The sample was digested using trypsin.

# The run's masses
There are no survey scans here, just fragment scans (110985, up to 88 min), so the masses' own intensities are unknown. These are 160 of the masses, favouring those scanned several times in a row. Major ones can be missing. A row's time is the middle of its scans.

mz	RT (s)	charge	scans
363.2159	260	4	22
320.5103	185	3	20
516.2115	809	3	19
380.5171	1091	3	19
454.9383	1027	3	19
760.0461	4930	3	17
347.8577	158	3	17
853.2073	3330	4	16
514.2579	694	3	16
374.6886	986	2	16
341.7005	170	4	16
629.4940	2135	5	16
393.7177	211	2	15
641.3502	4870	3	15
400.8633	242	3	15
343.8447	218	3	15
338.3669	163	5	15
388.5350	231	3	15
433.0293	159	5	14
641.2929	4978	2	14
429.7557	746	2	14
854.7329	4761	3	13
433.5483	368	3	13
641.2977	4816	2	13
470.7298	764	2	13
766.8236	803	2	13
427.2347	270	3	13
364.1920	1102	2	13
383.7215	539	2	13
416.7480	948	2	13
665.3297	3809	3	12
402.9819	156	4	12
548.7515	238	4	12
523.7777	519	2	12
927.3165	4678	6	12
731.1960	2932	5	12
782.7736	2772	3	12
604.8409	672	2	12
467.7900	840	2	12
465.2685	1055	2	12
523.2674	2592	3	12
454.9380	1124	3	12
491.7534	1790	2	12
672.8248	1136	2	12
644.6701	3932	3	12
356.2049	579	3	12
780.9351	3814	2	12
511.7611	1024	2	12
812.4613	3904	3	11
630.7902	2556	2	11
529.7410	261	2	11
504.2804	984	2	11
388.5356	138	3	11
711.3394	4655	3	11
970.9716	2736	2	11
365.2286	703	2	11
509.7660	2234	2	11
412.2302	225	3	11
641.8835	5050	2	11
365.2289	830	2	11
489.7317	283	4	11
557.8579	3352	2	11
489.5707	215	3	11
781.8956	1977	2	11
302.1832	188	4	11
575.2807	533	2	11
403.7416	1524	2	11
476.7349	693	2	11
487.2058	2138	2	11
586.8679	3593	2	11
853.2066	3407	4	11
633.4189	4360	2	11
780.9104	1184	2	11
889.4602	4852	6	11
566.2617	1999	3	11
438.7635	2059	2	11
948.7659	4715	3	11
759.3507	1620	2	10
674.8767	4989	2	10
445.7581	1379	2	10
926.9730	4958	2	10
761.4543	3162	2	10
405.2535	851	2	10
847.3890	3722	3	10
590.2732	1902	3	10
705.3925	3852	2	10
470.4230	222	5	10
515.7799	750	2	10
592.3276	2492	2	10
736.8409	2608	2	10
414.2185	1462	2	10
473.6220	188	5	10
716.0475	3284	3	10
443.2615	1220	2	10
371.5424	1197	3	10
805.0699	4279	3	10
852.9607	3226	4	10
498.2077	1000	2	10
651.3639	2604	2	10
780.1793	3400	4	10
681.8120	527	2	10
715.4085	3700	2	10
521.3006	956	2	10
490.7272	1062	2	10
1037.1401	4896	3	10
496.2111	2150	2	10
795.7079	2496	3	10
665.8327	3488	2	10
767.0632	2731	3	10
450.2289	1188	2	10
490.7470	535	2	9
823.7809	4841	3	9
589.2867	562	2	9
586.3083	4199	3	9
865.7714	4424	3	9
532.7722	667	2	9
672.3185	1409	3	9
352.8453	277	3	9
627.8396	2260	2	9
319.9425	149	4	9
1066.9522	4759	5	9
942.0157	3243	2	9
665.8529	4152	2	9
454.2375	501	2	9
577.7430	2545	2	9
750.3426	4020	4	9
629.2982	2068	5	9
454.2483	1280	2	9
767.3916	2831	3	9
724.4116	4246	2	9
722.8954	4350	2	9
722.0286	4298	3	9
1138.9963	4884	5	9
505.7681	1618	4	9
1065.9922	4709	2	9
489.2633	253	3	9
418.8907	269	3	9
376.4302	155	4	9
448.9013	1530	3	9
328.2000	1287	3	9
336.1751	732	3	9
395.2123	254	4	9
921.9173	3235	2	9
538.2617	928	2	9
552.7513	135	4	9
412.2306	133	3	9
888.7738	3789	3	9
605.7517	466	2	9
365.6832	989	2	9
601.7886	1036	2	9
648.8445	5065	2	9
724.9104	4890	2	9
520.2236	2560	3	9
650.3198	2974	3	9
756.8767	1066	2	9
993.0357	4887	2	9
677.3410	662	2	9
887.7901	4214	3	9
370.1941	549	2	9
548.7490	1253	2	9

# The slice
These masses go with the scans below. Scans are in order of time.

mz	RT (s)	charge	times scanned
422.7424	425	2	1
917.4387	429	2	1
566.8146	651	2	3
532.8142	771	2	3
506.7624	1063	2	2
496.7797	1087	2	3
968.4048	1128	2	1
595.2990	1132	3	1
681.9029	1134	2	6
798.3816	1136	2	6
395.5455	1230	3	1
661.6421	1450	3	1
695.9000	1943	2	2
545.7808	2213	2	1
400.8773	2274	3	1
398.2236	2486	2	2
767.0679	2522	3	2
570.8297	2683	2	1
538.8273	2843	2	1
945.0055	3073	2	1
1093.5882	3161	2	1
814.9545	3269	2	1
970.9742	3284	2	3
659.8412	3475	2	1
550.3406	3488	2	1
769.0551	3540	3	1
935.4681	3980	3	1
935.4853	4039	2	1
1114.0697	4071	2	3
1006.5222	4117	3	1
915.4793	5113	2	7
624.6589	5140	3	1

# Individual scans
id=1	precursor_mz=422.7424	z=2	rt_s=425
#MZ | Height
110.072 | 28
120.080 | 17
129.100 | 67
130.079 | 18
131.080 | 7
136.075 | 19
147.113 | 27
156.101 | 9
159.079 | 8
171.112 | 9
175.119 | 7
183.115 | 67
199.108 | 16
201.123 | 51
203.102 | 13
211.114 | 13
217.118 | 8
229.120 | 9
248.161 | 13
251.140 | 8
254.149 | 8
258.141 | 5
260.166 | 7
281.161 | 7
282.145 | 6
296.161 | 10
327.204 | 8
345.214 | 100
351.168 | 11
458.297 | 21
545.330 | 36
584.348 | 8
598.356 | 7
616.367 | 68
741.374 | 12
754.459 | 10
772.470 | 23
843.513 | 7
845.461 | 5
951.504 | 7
Matched peaks: 147.113 (y1); 248.161 (y2); 345.214 (y3); 458.297 (y4); 545.330 (y5); 616.367 (y6); 229.120 (b2); 327.204 (y3-H2O); 598.356 (y6-H2O); 282.145 (b3-H2O); 201.123 (a2); 171.112 (VA internal); 199.108 (PT internal)
Possible peptides:
#1 EVASLPTK: 99%

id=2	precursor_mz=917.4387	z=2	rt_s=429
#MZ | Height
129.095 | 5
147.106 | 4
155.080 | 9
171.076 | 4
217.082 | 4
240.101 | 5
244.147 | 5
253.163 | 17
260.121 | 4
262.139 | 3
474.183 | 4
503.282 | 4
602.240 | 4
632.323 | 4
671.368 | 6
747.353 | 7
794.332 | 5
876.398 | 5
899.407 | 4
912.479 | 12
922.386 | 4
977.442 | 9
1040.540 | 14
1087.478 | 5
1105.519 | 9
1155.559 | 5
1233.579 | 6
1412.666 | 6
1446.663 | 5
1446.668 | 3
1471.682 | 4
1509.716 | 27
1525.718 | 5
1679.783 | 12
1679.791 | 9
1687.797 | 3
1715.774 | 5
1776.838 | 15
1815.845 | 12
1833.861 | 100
Matched peaks: -
Possible peptides: unassigned

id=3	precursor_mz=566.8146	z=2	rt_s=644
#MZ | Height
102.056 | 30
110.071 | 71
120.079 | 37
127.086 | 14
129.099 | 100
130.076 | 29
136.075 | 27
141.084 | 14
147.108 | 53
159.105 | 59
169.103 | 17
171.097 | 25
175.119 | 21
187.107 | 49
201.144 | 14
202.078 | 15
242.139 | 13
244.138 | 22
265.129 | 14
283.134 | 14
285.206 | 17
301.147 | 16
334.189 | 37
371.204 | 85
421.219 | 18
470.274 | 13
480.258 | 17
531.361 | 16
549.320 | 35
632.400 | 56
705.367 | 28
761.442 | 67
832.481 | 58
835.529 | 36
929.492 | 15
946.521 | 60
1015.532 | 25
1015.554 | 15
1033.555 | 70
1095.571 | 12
Matched peaks: 632.400 (y6); 761.442 (y7); 832.481 (y8); 946.521 (y9); 1033.555 (y10); 187.107 (b2); 301.147 (b3); 929.492 (y9-NH3); 1015.532 (y10-H2O); 102.056 (imm(E))
Possible peptides:
#1 VSNAETISAIK: 99%

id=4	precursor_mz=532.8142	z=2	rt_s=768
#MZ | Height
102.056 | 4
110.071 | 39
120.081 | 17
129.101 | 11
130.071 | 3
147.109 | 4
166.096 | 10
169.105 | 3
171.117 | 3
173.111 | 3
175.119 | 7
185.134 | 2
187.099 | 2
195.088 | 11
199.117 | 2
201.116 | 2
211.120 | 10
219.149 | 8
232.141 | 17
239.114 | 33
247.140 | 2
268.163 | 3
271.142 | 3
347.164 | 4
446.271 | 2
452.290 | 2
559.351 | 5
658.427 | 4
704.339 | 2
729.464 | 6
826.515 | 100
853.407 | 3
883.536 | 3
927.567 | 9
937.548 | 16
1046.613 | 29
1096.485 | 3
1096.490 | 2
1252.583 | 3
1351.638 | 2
Matched peaks: 175.119 (y1); 446.271 (y4); 559.351 (y5); 658.427 (y6); 729.464 (y7); 826.515 (y8); 927.567 (y9); 239.114 (b2); 211.120 (a2); 452.290 (PAVIA internal); 110.071 (imm(H))
Possible peptides:
#1 HTPAVIALSR: 99%

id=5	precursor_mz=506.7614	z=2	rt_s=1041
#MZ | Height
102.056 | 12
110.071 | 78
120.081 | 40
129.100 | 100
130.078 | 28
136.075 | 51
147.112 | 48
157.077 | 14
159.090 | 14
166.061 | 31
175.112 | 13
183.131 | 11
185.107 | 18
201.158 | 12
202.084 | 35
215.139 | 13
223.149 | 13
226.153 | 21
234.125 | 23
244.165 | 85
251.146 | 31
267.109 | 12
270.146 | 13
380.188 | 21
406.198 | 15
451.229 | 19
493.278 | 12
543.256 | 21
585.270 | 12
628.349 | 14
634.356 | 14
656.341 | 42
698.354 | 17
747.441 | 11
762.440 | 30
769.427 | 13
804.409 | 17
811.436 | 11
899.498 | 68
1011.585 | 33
Matched peaks: 147.112 (y1); 585.270 (y4); 698.354 (y5); 811.436 (y6); 202.084 (b2); 634.356 (y5-CH4SO); 747.441 (y6-CH4SO); 136.075 (imm(Y))
Possible peptides:
#1 SNLLQM(ox)YK: 99%
Likely interfering peptide: IHELYLPK [z=2] - 244.165 (y2); 493.278 (b4); 656.341 (b5); 762.440 (y6); 769.427 (b6); 899.498 (y7)

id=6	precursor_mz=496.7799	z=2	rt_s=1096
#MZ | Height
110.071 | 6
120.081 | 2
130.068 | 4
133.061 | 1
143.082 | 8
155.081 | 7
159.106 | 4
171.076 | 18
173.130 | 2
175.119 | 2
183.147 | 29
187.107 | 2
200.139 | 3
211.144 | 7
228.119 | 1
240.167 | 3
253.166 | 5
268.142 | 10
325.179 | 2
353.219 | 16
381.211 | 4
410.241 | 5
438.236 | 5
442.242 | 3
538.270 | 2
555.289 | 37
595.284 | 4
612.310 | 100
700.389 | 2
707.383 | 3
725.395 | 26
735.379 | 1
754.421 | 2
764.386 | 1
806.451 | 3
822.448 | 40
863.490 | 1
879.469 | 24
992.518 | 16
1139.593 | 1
Matched peaks: 175.119 (y1); 555.289 (y5); 612.310 (y6); 725.395 (y7); 822.448 (y8); 879.469 (y9); 595.284 (y6-NH3); 707.383 (y7-H2O); 155.081 (GP internal); 211.144 (PI internal)
Possible peptides:
#1 IGPIGPPGER: 99%

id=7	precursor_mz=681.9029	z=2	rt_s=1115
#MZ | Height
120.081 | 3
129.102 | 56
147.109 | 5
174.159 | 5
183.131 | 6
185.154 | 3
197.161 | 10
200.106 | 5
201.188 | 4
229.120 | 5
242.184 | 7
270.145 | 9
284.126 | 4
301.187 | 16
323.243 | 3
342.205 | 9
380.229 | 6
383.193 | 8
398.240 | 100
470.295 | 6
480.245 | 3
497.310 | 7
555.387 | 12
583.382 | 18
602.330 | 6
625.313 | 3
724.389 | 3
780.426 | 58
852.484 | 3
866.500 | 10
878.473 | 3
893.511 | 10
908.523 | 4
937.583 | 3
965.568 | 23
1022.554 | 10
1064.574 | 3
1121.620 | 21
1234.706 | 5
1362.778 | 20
Matched peaks: 301.187 (y3); 398.240 (y4); 497.310 (y5); 780.426 (y8); 893.511 (y9); 1022.554 (y10); 1121.620 (y11); 1234.706 (y12); 242.184 (b2); 470.295 (b4); 583.382 (b5); 866.500 (b8); 965.568 (b9); 129.102 (y1-H2O); 380.229 (y4-H2O); 323.243 (b3-H2O); 555.387 (a5); 229.120 (VE internal); 284.126 (PGE internal); 342.205 (IVE internal); 383.193 (PGEV internal); 480.245 (PGEVP internal)
Possible peptides:
#1 KIVEIPGEVPPGK: 99%

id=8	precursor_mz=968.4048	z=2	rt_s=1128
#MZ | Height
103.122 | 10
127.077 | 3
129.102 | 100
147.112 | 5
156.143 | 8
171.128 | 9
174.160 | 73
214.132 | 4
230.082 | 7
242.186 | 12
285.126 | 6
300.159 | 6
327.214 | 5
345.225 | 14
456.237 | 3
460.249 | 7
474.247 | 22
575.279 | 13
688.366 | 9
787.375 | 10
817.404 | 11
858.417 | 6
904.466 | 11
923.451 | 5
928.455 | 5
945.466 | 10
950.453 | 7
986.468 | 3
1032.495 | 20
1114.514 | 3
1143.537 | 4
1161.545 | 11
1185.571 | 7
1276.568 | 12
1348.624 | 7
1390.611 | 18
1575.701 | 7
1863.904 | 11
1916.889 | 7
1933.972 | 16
Matched peaks: 345.225 (y3); 460.249 (y4); 575.279 (y5); 688.366 (y6); 817.404 (y7); 945.466 (y8); 1032.495 (y9); 1161.545 (y10); 1276.568 (y11); 1390.611 (y12); 1575.701 (y14); 230.082 (b3); 327.214 (y3-H2O); 928.455 (y8-NH3); 1143.537 (y10-H2O)
Possible peptides:
#1 GDGMGQNDESQEIDDGLR: 99%

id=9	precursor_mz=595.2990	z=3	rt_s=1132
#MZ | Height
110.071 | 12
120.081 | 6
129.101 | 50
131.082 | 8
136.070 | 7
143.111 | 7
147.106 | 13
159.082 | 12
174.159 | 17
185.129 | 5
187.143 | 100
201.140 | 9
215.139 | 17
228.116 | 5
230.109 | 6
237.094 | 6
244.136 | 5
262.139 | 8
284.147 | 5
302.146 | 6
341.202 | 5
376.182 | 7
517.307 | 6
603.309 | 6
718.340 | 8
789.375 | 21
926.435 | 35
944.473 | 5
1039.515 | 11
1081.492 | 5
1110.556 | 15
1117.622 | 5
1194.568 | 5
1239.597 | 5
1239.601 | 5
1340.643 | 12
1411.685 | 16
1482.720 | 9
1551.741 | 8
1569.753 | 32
Matched peaks: 262.139 (y2); 376.182 (y3); 603.309 (y5); 718.340 (y6); 789.375 (y7); 926.435 (y8); 1039.515 (y9); 1110.556 (y10); 1239.597 (y11); 1340.643 (y12); 1411.685 (y13); 1482.720 (y14); 1569.753 (y15); 215.139 (b2); 129.101 (y1-H2O); 1551.741 (y15-H2O); 187.143 (a2); 185.129 (AL internal); 110.071 (imm(H))
Possible peptides:
#1 TLSAATEALHADNINDK: 99%

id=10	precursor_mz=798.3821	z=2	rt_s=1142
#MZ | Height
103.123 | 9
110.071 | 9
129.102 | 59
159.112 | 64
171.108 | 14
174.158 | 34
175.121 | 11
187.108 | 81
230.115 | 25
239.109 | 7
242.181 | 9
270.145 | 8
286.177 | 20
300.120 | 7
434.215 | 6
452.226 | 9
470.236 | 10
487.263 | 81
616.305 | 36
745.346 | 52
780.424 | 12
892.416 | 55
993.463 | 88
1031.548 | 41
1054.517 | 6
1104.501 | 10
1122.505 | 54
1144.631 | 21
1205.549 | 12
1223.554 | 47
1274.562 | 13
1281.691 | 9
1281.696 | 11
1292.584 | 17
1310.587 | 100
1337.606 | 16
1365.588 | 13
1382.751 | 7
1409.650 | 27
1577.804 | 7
Matched peaks: 175.121 (y1); 487.263 (y4); 616.305 (y5); 745.346 (y6); 892.416 (y7); 993.463 (y8); 1122.505 (y9); 1223.554 (y10); 1310.587 (y11); 1409.650 (y12); 187.108 (b2); 286.177 (b3); 470.236 (y4-NH3); 1104.501 (y9-H2O); 1205.549 (y10-H2O); 1292.584 (y11-H2O); 159.112 (a2)
Possible peptides:
#1 SVVSTETFEEPSQR: 99%

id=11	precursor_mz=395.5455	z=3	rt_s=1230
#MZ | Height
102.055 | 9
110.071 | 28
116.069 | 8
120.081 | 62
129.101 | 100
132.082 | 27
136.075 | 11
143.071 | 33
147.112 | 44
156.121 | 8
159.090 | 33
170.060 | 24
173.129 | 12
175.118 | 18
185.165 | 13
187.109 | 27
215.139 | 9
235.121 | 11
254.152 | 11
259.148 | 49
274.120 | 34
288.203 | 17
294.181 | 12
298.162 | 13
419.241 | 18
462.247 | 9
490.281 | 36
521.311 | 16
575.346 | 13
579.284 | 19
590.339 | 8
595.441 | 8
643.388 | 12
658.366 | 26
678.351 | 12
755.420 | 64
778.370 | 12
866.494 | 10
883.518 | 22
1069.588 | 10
Matched peaks: 147.112 (y1); 294.181 (y2); 521.311 (y4); 658.366 (y5); 755.420 (y6); 883.518 (y7); 1069.588 (y8); 778.370 (b6); 129.101 (y1-H2O); 866.494 (y7-NH3); 274.120 (a2); 235.121 (PH internal); 462.247 (PHNL internal); 110.071 (imm(H)); 120.081 (imm(F)); 159.090 (imm(W))
Possible peptides:
#1 DWKPHNLFK: 99%

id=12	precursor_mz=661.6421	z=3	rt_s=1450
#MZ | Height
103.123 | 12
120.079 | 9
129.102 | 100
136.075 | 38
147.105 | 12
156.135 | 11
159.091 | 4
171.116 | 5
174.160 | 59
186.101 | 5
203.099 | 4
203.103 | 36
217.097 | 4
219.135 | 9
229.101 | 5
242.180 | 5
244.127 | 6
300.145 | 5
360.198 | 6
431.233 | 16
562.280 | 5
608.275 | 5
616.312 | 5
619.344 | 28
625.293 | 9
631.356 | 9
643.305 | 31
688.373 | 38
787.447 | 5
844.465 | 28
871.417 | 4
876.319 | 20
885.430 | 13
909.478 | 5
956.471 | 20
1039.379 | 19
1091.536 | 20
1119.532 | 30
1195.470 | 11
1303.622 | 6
Matched peaks: 360.198 (y4); 431.233 (y5); 631.356 (y7); 688.373 (y8); 787.447 (y9); 844.465 (y10); 244.127 (b2); 876.319 (b8); 1039.379 (b9); 1195.470 (b11); 136.075 (imm(Y))
Possible peptides:
#1 KDDDDASEYVGVGSIAAGGR isolated at M+1: 90%

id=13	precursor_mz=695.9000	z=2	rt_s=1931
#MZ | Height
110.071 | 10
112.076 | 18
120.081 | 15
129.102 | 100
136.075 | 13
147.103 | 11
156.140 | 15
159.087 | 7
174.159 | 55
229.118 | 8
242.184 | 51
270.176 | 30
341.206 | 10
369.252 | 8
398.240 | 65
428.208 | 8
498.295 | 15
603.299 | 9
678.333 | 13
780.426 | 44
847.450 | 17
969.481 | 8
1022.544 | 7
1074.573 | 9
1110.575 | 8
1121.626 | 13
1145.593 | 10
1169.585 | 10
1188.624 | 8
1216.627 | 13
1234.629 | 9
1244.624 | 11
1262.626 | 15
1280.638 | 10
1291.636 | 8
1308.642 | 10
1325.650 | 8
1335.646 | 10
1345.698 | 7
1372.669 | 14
Matched peaks: 398.240 (y4); 780.426 (y8); 1022.544 (y10); 1121.626 (y11); 270.176 (b2); 369.252 (b3); 498.295 (b4); 129.102 (a1); 242.184 (a2); 229.118 (VE internal)
Possible peptides:
#1 K(fo)IVEIPGEVPPGK: 40%

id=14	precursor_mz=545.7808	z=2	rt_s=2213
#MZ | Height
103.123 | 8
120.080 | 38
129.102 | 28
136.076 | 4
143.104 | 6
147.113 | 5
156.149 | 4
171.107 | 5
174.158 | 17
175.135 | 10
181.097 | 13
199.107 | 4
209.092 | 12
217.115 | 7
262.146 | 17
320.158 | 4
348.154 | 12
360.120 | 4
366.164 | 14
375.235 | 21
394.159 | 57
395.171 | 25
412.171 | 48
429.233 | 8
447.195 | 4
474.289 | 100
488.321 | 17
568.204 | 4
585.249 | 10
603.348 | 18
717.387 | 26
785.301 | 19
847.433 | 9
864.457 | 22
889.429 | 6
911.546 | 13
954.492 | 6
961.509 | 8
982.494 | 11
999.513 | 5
Matched peaks: 262.146 (y2); 375.235 (y3); 488.321 (y4); 603.348 (y5); 717.387 (y6); 864.457 (y7); 961.509 (y8); 847.433 (y7-NH3); 209.092 (b2-H2O); 199.107 (a2); 429.233 (DILS internal); 120.080 (imm(F))
Possible peptides:
#1 EPFNDILSR: 99%

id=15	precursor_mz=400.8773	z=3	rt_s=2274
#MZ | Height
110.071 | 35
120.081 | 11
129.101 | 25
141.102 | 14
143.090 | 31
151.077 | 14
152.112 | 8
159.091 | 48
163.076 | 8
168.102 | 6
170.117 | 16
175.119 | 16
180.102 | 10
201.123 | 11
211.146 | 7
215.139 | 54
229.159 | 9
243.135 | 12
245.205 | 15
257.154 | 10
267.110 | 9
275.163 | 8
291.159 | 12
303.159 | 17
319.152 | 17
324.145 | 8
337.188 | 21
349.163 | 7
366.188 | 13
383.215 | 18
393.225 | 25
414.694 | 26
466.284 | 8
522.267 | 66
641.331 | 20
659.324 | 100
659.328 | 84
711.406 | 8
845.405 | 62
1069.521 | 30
Matched peaks: 175.119 (y1); 393.225 (y3); 522.267 (y4); 659.324 (y5); 845.405 (y6); 243.135 (b2); 414.694 (y6-NH3++); 1069.521 (y8-H2O); 215.139 (a2); 267.110 (HE internal); 324.145 (WH internal); 110.071 (imm(H)); 120.081 (imm(F)); 159.091 (imm(W))
Possible peptides:
#1 LELWHEAFR: 99%

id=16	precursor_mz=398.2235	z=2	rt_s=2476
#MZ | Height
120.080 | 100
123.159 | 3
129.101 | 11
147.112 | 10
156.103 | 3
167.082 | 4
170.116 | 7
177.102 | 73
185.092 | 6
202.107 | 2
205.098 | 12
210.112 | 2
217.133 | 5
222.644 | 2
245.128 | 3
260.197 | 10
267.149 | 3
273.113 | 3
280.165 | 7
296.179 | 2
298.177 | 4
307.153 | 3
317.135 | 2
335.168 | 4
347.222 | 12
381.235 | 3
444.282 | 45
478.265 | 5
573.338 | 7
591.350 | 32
Matched peaks: 147.112 (y1); 260.197 (y2); 444.282 (y4); 222.644 (y4++); 591.350 (y5); 296.179 (y5++); 205.098 (b2); 129.101 (y1-H2O); 573.338 (y5-H2O); 177.102 (a2); 167.082 (PS-H2O internal); 185.092 (PS internal); 217.133 (FP-CO internal); 245.128 (FP internal); 280.165 (PSL-H2O internal); 298.177 (PSL internal); 120.080 (imm(F))
Possible peptides:
#1 GFFPSLK: 98%

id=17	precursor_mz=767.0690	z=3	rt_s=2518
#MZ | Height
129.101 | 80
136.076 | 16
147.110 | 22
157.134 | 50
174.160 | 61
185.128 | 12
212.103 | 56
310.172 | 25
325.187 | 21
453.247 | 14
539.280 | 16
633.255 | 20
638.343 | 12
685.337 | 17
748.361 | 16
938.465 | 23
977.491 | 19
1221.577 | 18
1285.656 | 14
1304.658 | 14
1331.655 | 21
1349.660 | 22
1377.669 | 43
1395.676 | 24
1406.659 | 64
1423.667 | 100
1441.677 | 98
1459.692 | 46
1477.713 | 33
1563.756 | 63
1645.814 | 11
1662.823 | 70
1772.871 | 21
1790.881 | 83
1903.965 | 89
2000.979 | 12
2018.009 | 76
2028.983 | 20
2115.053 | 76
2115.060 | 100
Matched peaks: 147.110 (y1); 310.172 (y2); 539.280 (y5); 638.343 (y6); 938.465 (y9); 1221.577 (y12); 1377.669 (y13); 1563.756 (y14); 1662.823 (y15); 1790.881 (y16); 1903.965 (y17); 2018.009 (y18); 2115.060 (y19); 185.128 (b2); 129.101 (y1-H2O); 1645.814 (y15-NH3); 1772.871 (y16-H2O); 2000.979 (y18-NH3); 157.134 (a2); 212.103 (PN internal); 325.187 (LPN internal); 453.247 (PNLQ internal); 136.076 (imm(Y))
Possible peptides:
#1 ALPNLQVWRPADGNEVSAAYK: 99%

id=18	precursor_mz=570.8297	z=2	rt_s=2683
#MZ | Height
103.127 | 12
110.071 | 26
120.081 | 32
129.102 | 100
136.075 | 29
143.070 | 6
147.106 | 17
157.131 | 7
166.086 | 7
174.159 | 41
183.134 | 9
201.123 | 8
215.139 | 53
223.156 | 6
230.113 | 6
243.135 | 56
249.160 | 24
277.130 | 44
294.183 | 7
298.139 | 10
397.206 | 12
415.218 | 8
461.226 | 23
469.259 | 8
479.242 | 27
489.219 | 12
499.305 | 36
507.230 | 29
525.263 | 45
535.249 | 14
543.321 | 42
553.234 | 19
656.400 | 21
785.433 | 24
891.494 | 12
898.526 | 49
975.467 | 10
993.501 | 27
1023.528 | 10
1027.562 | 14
Matched peaks: 543.321 (y5); 656.400 (y6); 785.433 (y7); 898.526 (y8); 1027.562 (y9); 243.135 (b2); 129.102 (y1-H2O); 215.139 (a2); 298.139 (PEA internal); 397.206 (PEAV internal)
Possible peptides:
#1 LELELPEAVK: 99%

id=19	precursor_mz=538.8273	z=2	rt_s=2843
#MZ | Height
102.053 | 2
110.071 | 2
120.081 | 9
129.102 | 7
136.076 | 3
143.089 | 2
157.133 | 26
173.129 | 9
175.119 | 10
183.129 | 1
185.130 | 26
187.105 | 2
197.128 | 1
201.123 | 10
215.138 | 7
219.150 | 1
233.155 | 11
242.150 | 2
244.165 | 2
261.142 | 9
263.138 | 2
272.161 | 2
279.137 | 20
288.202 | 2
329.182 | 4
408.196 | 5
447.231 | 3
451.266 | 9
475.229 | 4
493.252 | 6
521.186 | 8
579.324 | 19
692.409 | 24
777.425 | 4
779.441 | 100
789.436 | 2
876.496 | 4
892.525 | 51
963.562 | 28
Matched peaks: 175.119 (y1); 288.202 (y2); 451.266 (y3); 579.324 (y4); 692.409 (y5); 779.441 (y6); 892.525 (y7); 963.562 (y8); 185.130 (b2); 157.133 (a2); 173.129 (IS-CO internal); 201.123 (IS internal); 242.150 (LQ internal); 272.161 (AIS internal); 329.182 (SLQ internal); 136.076 (imm(Y))
Possible peptides:
#1 LAISLQYLR: 99%

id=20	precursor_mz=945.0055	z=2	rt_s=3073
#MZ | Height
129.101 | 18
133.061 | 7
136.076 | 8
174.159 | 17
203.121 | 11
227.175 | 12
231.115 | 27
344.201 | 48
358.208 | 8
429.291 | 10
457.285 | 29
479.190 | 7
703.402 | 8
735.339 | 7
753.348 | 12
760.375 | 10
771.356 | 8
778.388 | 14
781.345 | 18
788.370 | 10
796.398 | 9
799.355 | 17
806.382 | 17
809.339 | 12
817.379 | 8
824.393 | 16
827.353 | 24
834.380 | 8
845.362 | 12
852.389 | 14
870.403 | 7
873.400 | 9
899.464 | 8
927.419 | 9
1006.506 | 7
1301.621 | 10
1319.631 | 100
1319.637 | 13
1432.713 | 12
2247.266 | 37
Matched peaks: 703.402 (y6); 1006.506 (y9); 1319.631 (y12); 1432.713 (y13); 231.115 (b2); 344.201 (b3); 457.285 (b4); 129.101 (y1-H2O); 1301.621 (y12-H2O); 203.121 (a2); 429.291 (a4)
Possible peptides:
#1 MVILLPSESTDLNTVEK: 90%

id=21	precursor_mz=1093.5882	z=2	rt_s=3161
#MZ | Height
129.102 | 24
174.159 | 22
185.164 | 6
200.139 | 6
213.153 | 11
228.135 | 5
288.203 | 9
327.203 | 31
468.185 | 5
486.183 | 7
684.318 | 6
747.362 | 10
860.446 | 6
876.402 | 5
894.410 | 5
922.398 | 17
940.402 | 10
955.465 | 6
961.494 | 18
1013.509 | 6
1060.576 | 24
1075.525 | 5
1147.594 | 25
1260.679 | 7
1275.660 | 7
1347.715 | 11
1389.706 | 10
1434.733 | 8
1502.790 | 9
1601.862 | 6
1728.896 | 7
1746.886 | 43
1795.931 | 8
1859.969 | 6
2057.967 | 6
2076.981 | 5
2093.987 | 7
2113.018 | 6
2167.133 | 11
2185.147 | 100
Matched peaks: 288.203 (y2); 747.362 (y6); 860.446 (y7); 961.494 (y8); 1147.594 (y10); 1260.679 (y11); 1347.715 (y12); 1434.733 (y13); 1746.886 (y16); 1859.969 (y17); 327.203 (b3); 185.164 (a2); 200.139 (LN-CO internal); 228.135 (LN internal)
Possible peptides:
#1 VLNLPTNSSISVTLSQEDLR: 99%

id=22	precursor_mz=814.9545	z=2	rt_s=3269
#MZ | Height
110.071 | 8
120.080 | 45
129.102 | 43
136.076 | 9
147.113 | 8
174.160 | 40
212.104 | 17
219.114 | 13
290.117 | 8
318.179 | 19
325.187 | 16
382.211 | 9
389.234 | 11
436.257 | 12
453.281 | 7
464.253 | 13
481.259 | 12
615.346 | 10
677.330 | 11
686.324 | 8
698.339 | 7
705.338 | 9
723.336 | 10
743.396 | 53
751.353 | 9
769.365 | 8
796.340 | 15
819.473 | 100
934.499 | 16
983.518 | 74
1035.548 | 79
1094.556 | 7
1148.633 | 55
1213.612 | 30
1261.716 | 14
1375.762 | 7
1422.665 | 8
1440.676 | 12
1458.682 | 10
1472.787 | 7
Matched peaks: 819.473 (y7); 934.499 (y8); 1035.548 (y9); 1148.633 (y10); 1261.716 (y11); 1375.762 (y12); 464.253 (b5-NH3); 129.102 (a2); 212.104 (PN internal); 325.187 (PNL internal); 382.211 (GPNL internal); 136.076 (imm(Y))
Possible peptides:
#1 VGPNLITDPAYLVTR: 99%

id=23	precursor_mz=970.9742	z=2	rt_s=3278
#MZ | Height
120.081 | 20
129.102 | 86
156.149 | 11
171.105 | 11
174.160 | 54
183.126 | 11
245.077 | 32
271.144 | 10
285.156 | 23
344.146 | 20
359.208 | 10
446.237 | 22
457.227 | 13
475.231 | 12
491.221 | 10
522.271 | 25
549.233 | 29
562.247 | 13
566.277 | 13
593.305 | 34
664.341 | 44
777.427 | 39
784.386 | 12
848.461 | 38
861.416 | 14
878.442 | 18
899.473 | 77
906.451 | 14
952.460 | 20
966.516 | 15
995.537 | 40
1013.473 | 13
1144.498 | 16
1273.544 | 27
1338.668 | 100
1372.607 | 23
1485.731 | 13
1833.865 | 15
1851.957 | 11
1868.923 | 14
Matched peaks: 566.277 (y6); 784.386 (y8); 1144.498 (y11); 1273.544 (y12); 1372.607 (y13); 285.156 (b3); 129.102 (y1-H2O); 120.081 (imm(F))
Possible peptides:
#1 GLNVALVEMNDFASGTSSK isolated at M+1: 90%

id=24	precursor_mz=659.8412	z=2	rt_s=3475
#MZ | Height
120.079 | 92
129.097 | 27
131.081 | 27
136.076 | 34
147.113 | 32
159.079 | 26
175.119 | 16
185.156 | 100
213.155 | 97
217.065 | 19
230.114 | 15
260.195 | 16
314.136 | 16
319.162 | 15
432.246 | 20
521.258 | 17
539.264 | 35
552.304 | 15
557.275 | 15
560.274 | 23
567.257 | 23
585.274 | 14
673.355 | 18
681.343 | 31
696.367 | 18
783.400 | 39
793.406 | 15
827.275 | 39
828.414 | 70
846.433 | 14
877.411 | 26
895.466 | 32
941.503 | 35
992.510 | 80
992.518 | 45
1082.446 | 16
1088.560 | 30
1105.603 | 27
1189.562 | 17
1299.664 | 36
Matched peaks: 147.113 (y1); 260.195 (y2); 552.304 (y4); 681.343 (y5); 828.414 (y6); 941.503 (y7); 1088.560 (y8); 230.114 (b2); 877.411 (b7-H2O); 120.079 (imm(F)); 136.076 (imm(Y))
Possible peptides:
#1 QTFLFEEYLK isolated at M+1: 99%

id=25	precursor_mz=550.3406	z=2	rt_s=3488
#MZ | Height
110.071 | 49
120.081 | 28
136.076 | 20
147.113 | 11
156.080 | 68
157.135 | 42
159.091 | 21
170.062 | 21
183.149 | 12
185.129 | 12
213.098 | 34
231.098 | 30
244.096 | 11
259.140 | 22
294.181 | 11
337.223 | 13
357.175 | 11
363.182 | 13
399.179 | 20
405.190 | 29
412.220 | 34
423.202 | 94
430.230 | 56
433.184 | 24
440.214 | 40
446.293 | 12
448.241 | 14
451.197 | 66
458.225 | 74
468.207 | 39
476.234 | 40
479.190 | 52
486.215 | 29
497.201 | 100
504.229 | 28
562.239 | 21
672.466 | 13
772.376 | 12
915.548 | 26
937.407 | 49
Matched peaks: 147.113 (y1); 446.293 (y4); 672.466 (y6); 915.548 (y8); 185.129 (b2); 157.135 (a2)
Possible peptides:
#1 ALNELLSLVK: 75%

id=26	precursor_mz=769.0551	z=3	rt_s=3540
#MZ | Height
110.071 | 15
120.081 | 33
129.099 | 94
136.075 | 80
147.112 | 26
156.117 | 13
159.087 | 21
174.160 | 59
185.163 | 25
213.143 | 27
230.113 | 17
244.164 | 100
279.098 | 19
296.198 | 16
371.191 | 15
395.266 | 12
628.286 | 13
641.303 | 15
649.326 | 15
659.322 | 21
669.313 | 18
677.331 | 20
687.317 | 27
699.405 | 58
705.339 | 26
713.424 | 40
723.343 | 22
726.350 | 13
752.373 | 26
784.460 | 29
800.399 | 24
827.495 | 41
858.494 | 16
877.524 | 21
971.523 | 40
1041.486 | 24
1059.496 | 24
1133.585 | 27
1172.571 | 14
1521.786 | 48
Matched peaks: 147.112 (y1); 244.164 (y2); 713.424 (y7); 784.460 (y8); 1133.585 (y11); 687.317 (b6); 800.399 (b7); 1059.496 (b10); 1172.571 (b11); 669.313 (b6-H2O); 1041.486 (b10-H2O); 185.163 (a2); 659.322 (a6); 371.191 (GAEL internal); 136.075 (imm(Y))
Possible peptides:
#1 VLEN(deam)TEIGDSIYDAAGAELVPK: 80%

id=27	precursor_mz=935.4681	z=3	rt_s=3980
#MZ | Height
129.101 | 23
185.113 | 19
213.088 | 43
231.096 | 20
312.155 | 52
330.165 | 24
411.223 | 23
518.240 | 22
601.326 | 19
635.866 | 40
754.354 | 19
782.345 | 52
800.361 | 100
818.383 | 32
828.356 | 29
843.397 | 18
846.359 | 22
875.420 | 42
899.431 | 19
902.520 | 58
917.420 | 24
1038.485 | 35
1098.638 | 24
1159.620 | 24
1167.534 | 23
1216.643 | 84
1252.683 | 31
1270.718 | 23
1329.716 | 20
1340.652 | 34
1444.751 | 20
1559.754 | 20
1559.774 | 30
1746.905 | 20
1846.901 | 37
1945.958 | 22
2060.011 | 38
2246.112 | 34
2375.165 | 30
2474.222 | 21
Matched peaks: 1159.620 (y10); 1216.643 (y11); 1329.716 (y12); 1444.751 (y13); 1559.774 (y14); 1846.901 (y16); 1945.958 (y17); 2060.011 (y18); 2246.112 (y20); 2375.165 (y21); 2474.222 (y22); 231.096 (b2); 330.165 (b3); 129.101 (y1-H2O); 213.088 (b2-H2O); 312.155 (b3-H2O); 411.223 (b4-H2O)
Possible peptides:
#1 ETVVESVNVTWDDIGGLDEIKDELK isolated at M+1: 45%
#2 ETVVESVNVTWDDIGGLDDIKEELK isolated at M+1: 45%

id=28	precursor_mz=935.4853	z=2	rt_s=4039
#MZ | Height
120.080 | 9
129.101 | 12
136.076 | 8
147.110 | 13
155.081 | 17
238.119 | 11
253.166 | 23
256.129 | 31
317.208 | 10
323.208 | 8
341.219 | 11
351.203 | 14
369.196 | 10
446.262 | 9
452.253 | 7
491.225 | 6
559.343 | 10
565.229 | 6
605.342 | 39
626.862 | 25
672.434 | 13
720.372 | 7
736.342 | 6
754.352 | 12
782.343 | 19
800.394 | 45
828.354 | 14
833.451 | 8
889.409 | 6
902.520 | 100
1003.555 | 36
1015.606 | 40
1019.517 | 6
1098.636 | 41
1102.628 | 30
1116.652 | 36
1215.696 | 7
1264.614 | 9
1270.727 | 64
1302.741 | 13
Matched peaks: 605.342 (y5); 720.372 (y6); 833.451 (y7); 1003.555 (y9); 1102.628 (y10); 1215.696 (y11); 1302.741 (y12); 1019.517 (b10-H2O); 136.076 (imm(Y))
Possible peptides:
#1 SETSYSIVGLIDPVAYR: 90%

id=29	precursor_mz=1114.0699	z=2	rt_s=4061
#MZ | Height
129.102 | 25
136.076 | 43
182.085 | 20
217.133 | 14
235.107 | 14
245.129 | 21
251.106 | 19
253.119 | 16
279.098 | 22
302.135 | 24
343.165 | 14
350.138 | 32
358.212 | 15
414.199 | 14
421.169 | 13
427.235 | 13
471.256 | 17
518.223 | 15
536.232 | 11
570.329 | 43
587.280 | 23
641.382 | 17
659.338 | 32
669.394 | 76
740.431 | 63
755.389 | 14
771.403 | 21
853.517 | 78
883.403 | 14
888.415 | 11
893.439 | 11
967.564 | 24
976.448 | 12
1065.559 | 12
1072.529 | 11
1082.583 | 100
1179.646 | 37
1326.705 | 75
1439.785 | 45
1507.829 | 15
Matched peaks: 182.085 (y1); 253.119 (y2); 471.256 (b4); 570.329 (b5); 669.394 (b6); 740.431 (b7); 853.517 (b8); 967.564 (b9); 1082.583 (b10); 1179.646 (b11); 1326.705 (b12); 1439.785 (b13); 235.107 (y2-H2O); 1065.559 (b10-NH3); 217.133 (PF-CO internal); 245.129 (PF internal); 279.098 (DY internal); 302.135 (SVD internal); 350.138 (DYA internal); 358.212 (PFI internal); 414.199 (AIND internal); 659.338 (PFISVD internal); 136.076 (imm(Y))
Possible peptides:
#1 KNIDVVAINDPFISVDYAAY: 99%

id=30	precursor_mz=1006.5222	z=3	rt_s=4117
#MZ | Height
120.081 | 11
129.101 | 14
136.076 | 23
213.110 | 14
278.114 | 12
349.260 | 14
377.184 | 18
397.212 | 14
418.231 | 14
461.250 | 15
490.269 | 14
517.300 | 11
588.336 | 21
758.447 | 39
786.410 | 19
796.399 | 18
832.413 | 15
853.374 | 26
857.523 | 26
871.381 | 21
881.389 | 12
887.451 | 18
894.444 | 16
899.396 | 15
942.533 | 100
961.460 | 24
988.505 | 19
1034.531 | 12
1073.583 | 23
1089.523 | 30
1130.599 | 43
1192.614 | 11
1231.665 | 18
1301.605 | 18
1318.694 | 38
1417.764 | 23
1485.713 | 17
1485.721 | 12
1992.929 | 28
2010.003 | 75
Matched peaks: 418.231 (y4); 517.300 (y5); 588.336 (y6); 758.447 (y8); 857.523 (y9); 1073.583 (y11); 1130.599 (y12); 1231.665 (y13); 1318.694 (y14); 1417.764 (y15); 278.114 (b3); 377.184 (b4); 490.269 (b5); 832.413 (b8); 961.460 (b9); 1089.523 (b10); 1301.605 (b12); 1485.721 (b14); 129.101 (y1-H2O); 397.212 (PDIA internal); 136.076 (imm(Y))
Possible peptides:
#1 GGYVLQDVEQPDIAIVSTGSEVGIAVEAAK isolated at M+2: 99%

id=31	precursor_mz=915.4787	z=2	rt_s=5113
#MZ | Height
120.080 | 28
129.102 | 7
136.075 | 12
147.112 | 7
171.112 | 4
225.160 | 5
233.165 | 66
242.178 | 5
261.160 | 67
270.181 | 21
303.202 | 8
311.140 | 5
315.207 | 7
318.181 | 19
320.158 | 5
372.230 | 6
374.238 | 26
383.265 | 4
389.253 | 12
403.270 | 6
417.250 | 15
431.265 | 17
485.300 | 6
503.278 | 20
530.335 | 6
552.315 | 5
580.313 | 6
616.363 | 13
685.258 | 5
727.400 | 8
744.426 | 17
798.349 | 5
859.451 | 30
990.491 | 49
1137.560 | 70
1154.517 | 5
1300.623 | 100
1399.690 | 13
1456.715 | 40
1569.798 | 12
Matched peaks: 147.112 (y1); 303.202 (y3); 503.278 (y5); 616.363 (y6); 744.426 (y7); 859.451 (y8); 990.491 (y9); 1137.560 (y10); 1300.623 (y11); 1399.690 (y12); 1569.798 (y14); 261.160 (b2); 431.265 (b4); 530.335 (b5); 1456.715 (b12); 129.102 (y1-H2O); 727.400 (y7-NH3); 233.165 (a2); 403.270 (a4); 171.112 (LG internal); 270.181 (LGV internal); 311.140 (YF internal); 318.181 (FLG internal); 320.158 (GVY internal); 417.250 (FLGV internal); 120.080 (imm(F)); 136.075 (imm(Y))
Possible peptides:
#1 LFLGVYFMDQIEAGVK: 99%

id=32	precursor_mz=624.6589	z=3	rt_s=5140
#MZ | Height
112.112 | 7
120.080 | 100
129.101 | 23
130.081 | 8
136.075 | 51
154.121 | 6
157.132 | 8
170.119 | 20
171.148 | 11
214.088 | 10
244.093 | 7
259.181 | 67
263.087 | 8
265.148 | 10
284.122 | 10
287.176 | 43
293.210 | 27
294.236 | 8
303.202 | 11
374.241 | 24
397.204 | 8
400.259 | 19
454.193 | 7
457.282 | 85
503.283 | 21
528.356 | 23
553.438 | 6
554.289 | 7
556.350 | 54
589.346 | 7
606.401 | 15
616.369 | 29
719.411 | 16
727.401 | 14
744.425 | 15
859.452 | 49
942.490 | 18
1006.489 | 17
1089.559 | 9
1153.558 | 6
Compared with scan 31, this peptide measures about 42.01 Da heavier. The peaks in common include scan 31's y3, y5, y6, y7 and y8.
Matched peaks: 303.202 (y3); 374.241 (y4); 503.283 (y5); 616.369 (y6); 744.425 (y7); 859.452 (y8); 1006.489 (y9); 1153.558 (y10); 287.176 (b2); 400.259 (b3); 457.282 (b4); 556.350 (b5); 719.411 (b6); 129.101 (y1-H2O); 727.401 (y7-NH3); 942.490 (y9-CH4SO); 1089.559 (y10-CH4SO); 112.112 (a1); 259.181 (a2); 528.356 (a5); 244.093 (DQ internal); 120.080 (imm(F)); 136.075 (imm(Y))
Possible peptides:
#1 (+26)-LFLGVYFM(ox)DQIEAGVK: 90%

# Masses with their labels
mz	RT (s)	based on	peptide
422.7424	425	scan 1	EVASLPTK
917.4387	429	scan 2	no label
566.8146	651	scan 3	VSNAETISAIK
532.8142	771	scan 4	HTPAVIALSR
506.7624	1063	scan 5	SNLLQM(ox)YK
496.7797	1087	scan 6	IGPIGPPGER
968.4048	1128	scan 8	GDGMGQNDESQEIDDGLR
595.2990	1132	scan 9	TLSAATEALHADNINDK
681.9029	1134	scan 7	KIVEIPGEVPPGK
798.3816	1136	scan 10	SVVSTETFEEPSQR
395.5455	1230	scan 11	DWKPHNLFK
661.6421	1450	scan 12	KDDDDASEYVGVGSIAAGGR isolated at M+1
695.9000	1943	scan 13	K(fo)IVEIPGEVPPGK (only a guess)
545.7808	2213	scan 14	EPFNDILSR
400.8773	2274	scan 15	LELWHEAFR
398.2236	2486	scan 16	GFFPSLK
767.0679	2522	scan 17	ALPNLQVWRPADGNEVSAAYK
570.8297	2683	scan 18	LELELPEAVK
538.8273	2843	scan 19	LAISLQYLR
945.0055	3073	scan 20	MVILLPSESTDLNTVEK
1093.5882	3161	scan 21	VLNLPTNSSISVTLSQEDLR
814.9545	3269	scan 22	VGPNLITDPAYLVTR
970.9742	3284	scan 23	GLNVALVEMNDFASGTSSK isolated at M+1
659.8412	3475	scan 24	QTFLFEEYLK isolated at M+1
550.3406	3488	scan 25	ALNELLSLVK (uncertain)
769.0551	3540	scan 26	VLEN(deam)TEIGDSIYDAAGAELVPK (uncertain)
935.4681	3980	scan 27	ETVVESVNVTWDDIGGLDEIKDELK isolated at M+1 (only a guess)
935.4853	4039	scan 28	SETSYSIVGLIDPVAYR
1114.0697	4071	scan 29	KNIDVVAINDPFISVDYAAY
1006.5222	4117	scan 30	GGYVLQDVEQPDIAIVSTGSEVGIAVEAAK isolated at M+2
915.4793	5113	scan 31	LFLGVYFMDQIEAGVK
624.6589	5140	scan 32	(+26)-LFLGVYFM(ox)DQIEAGVK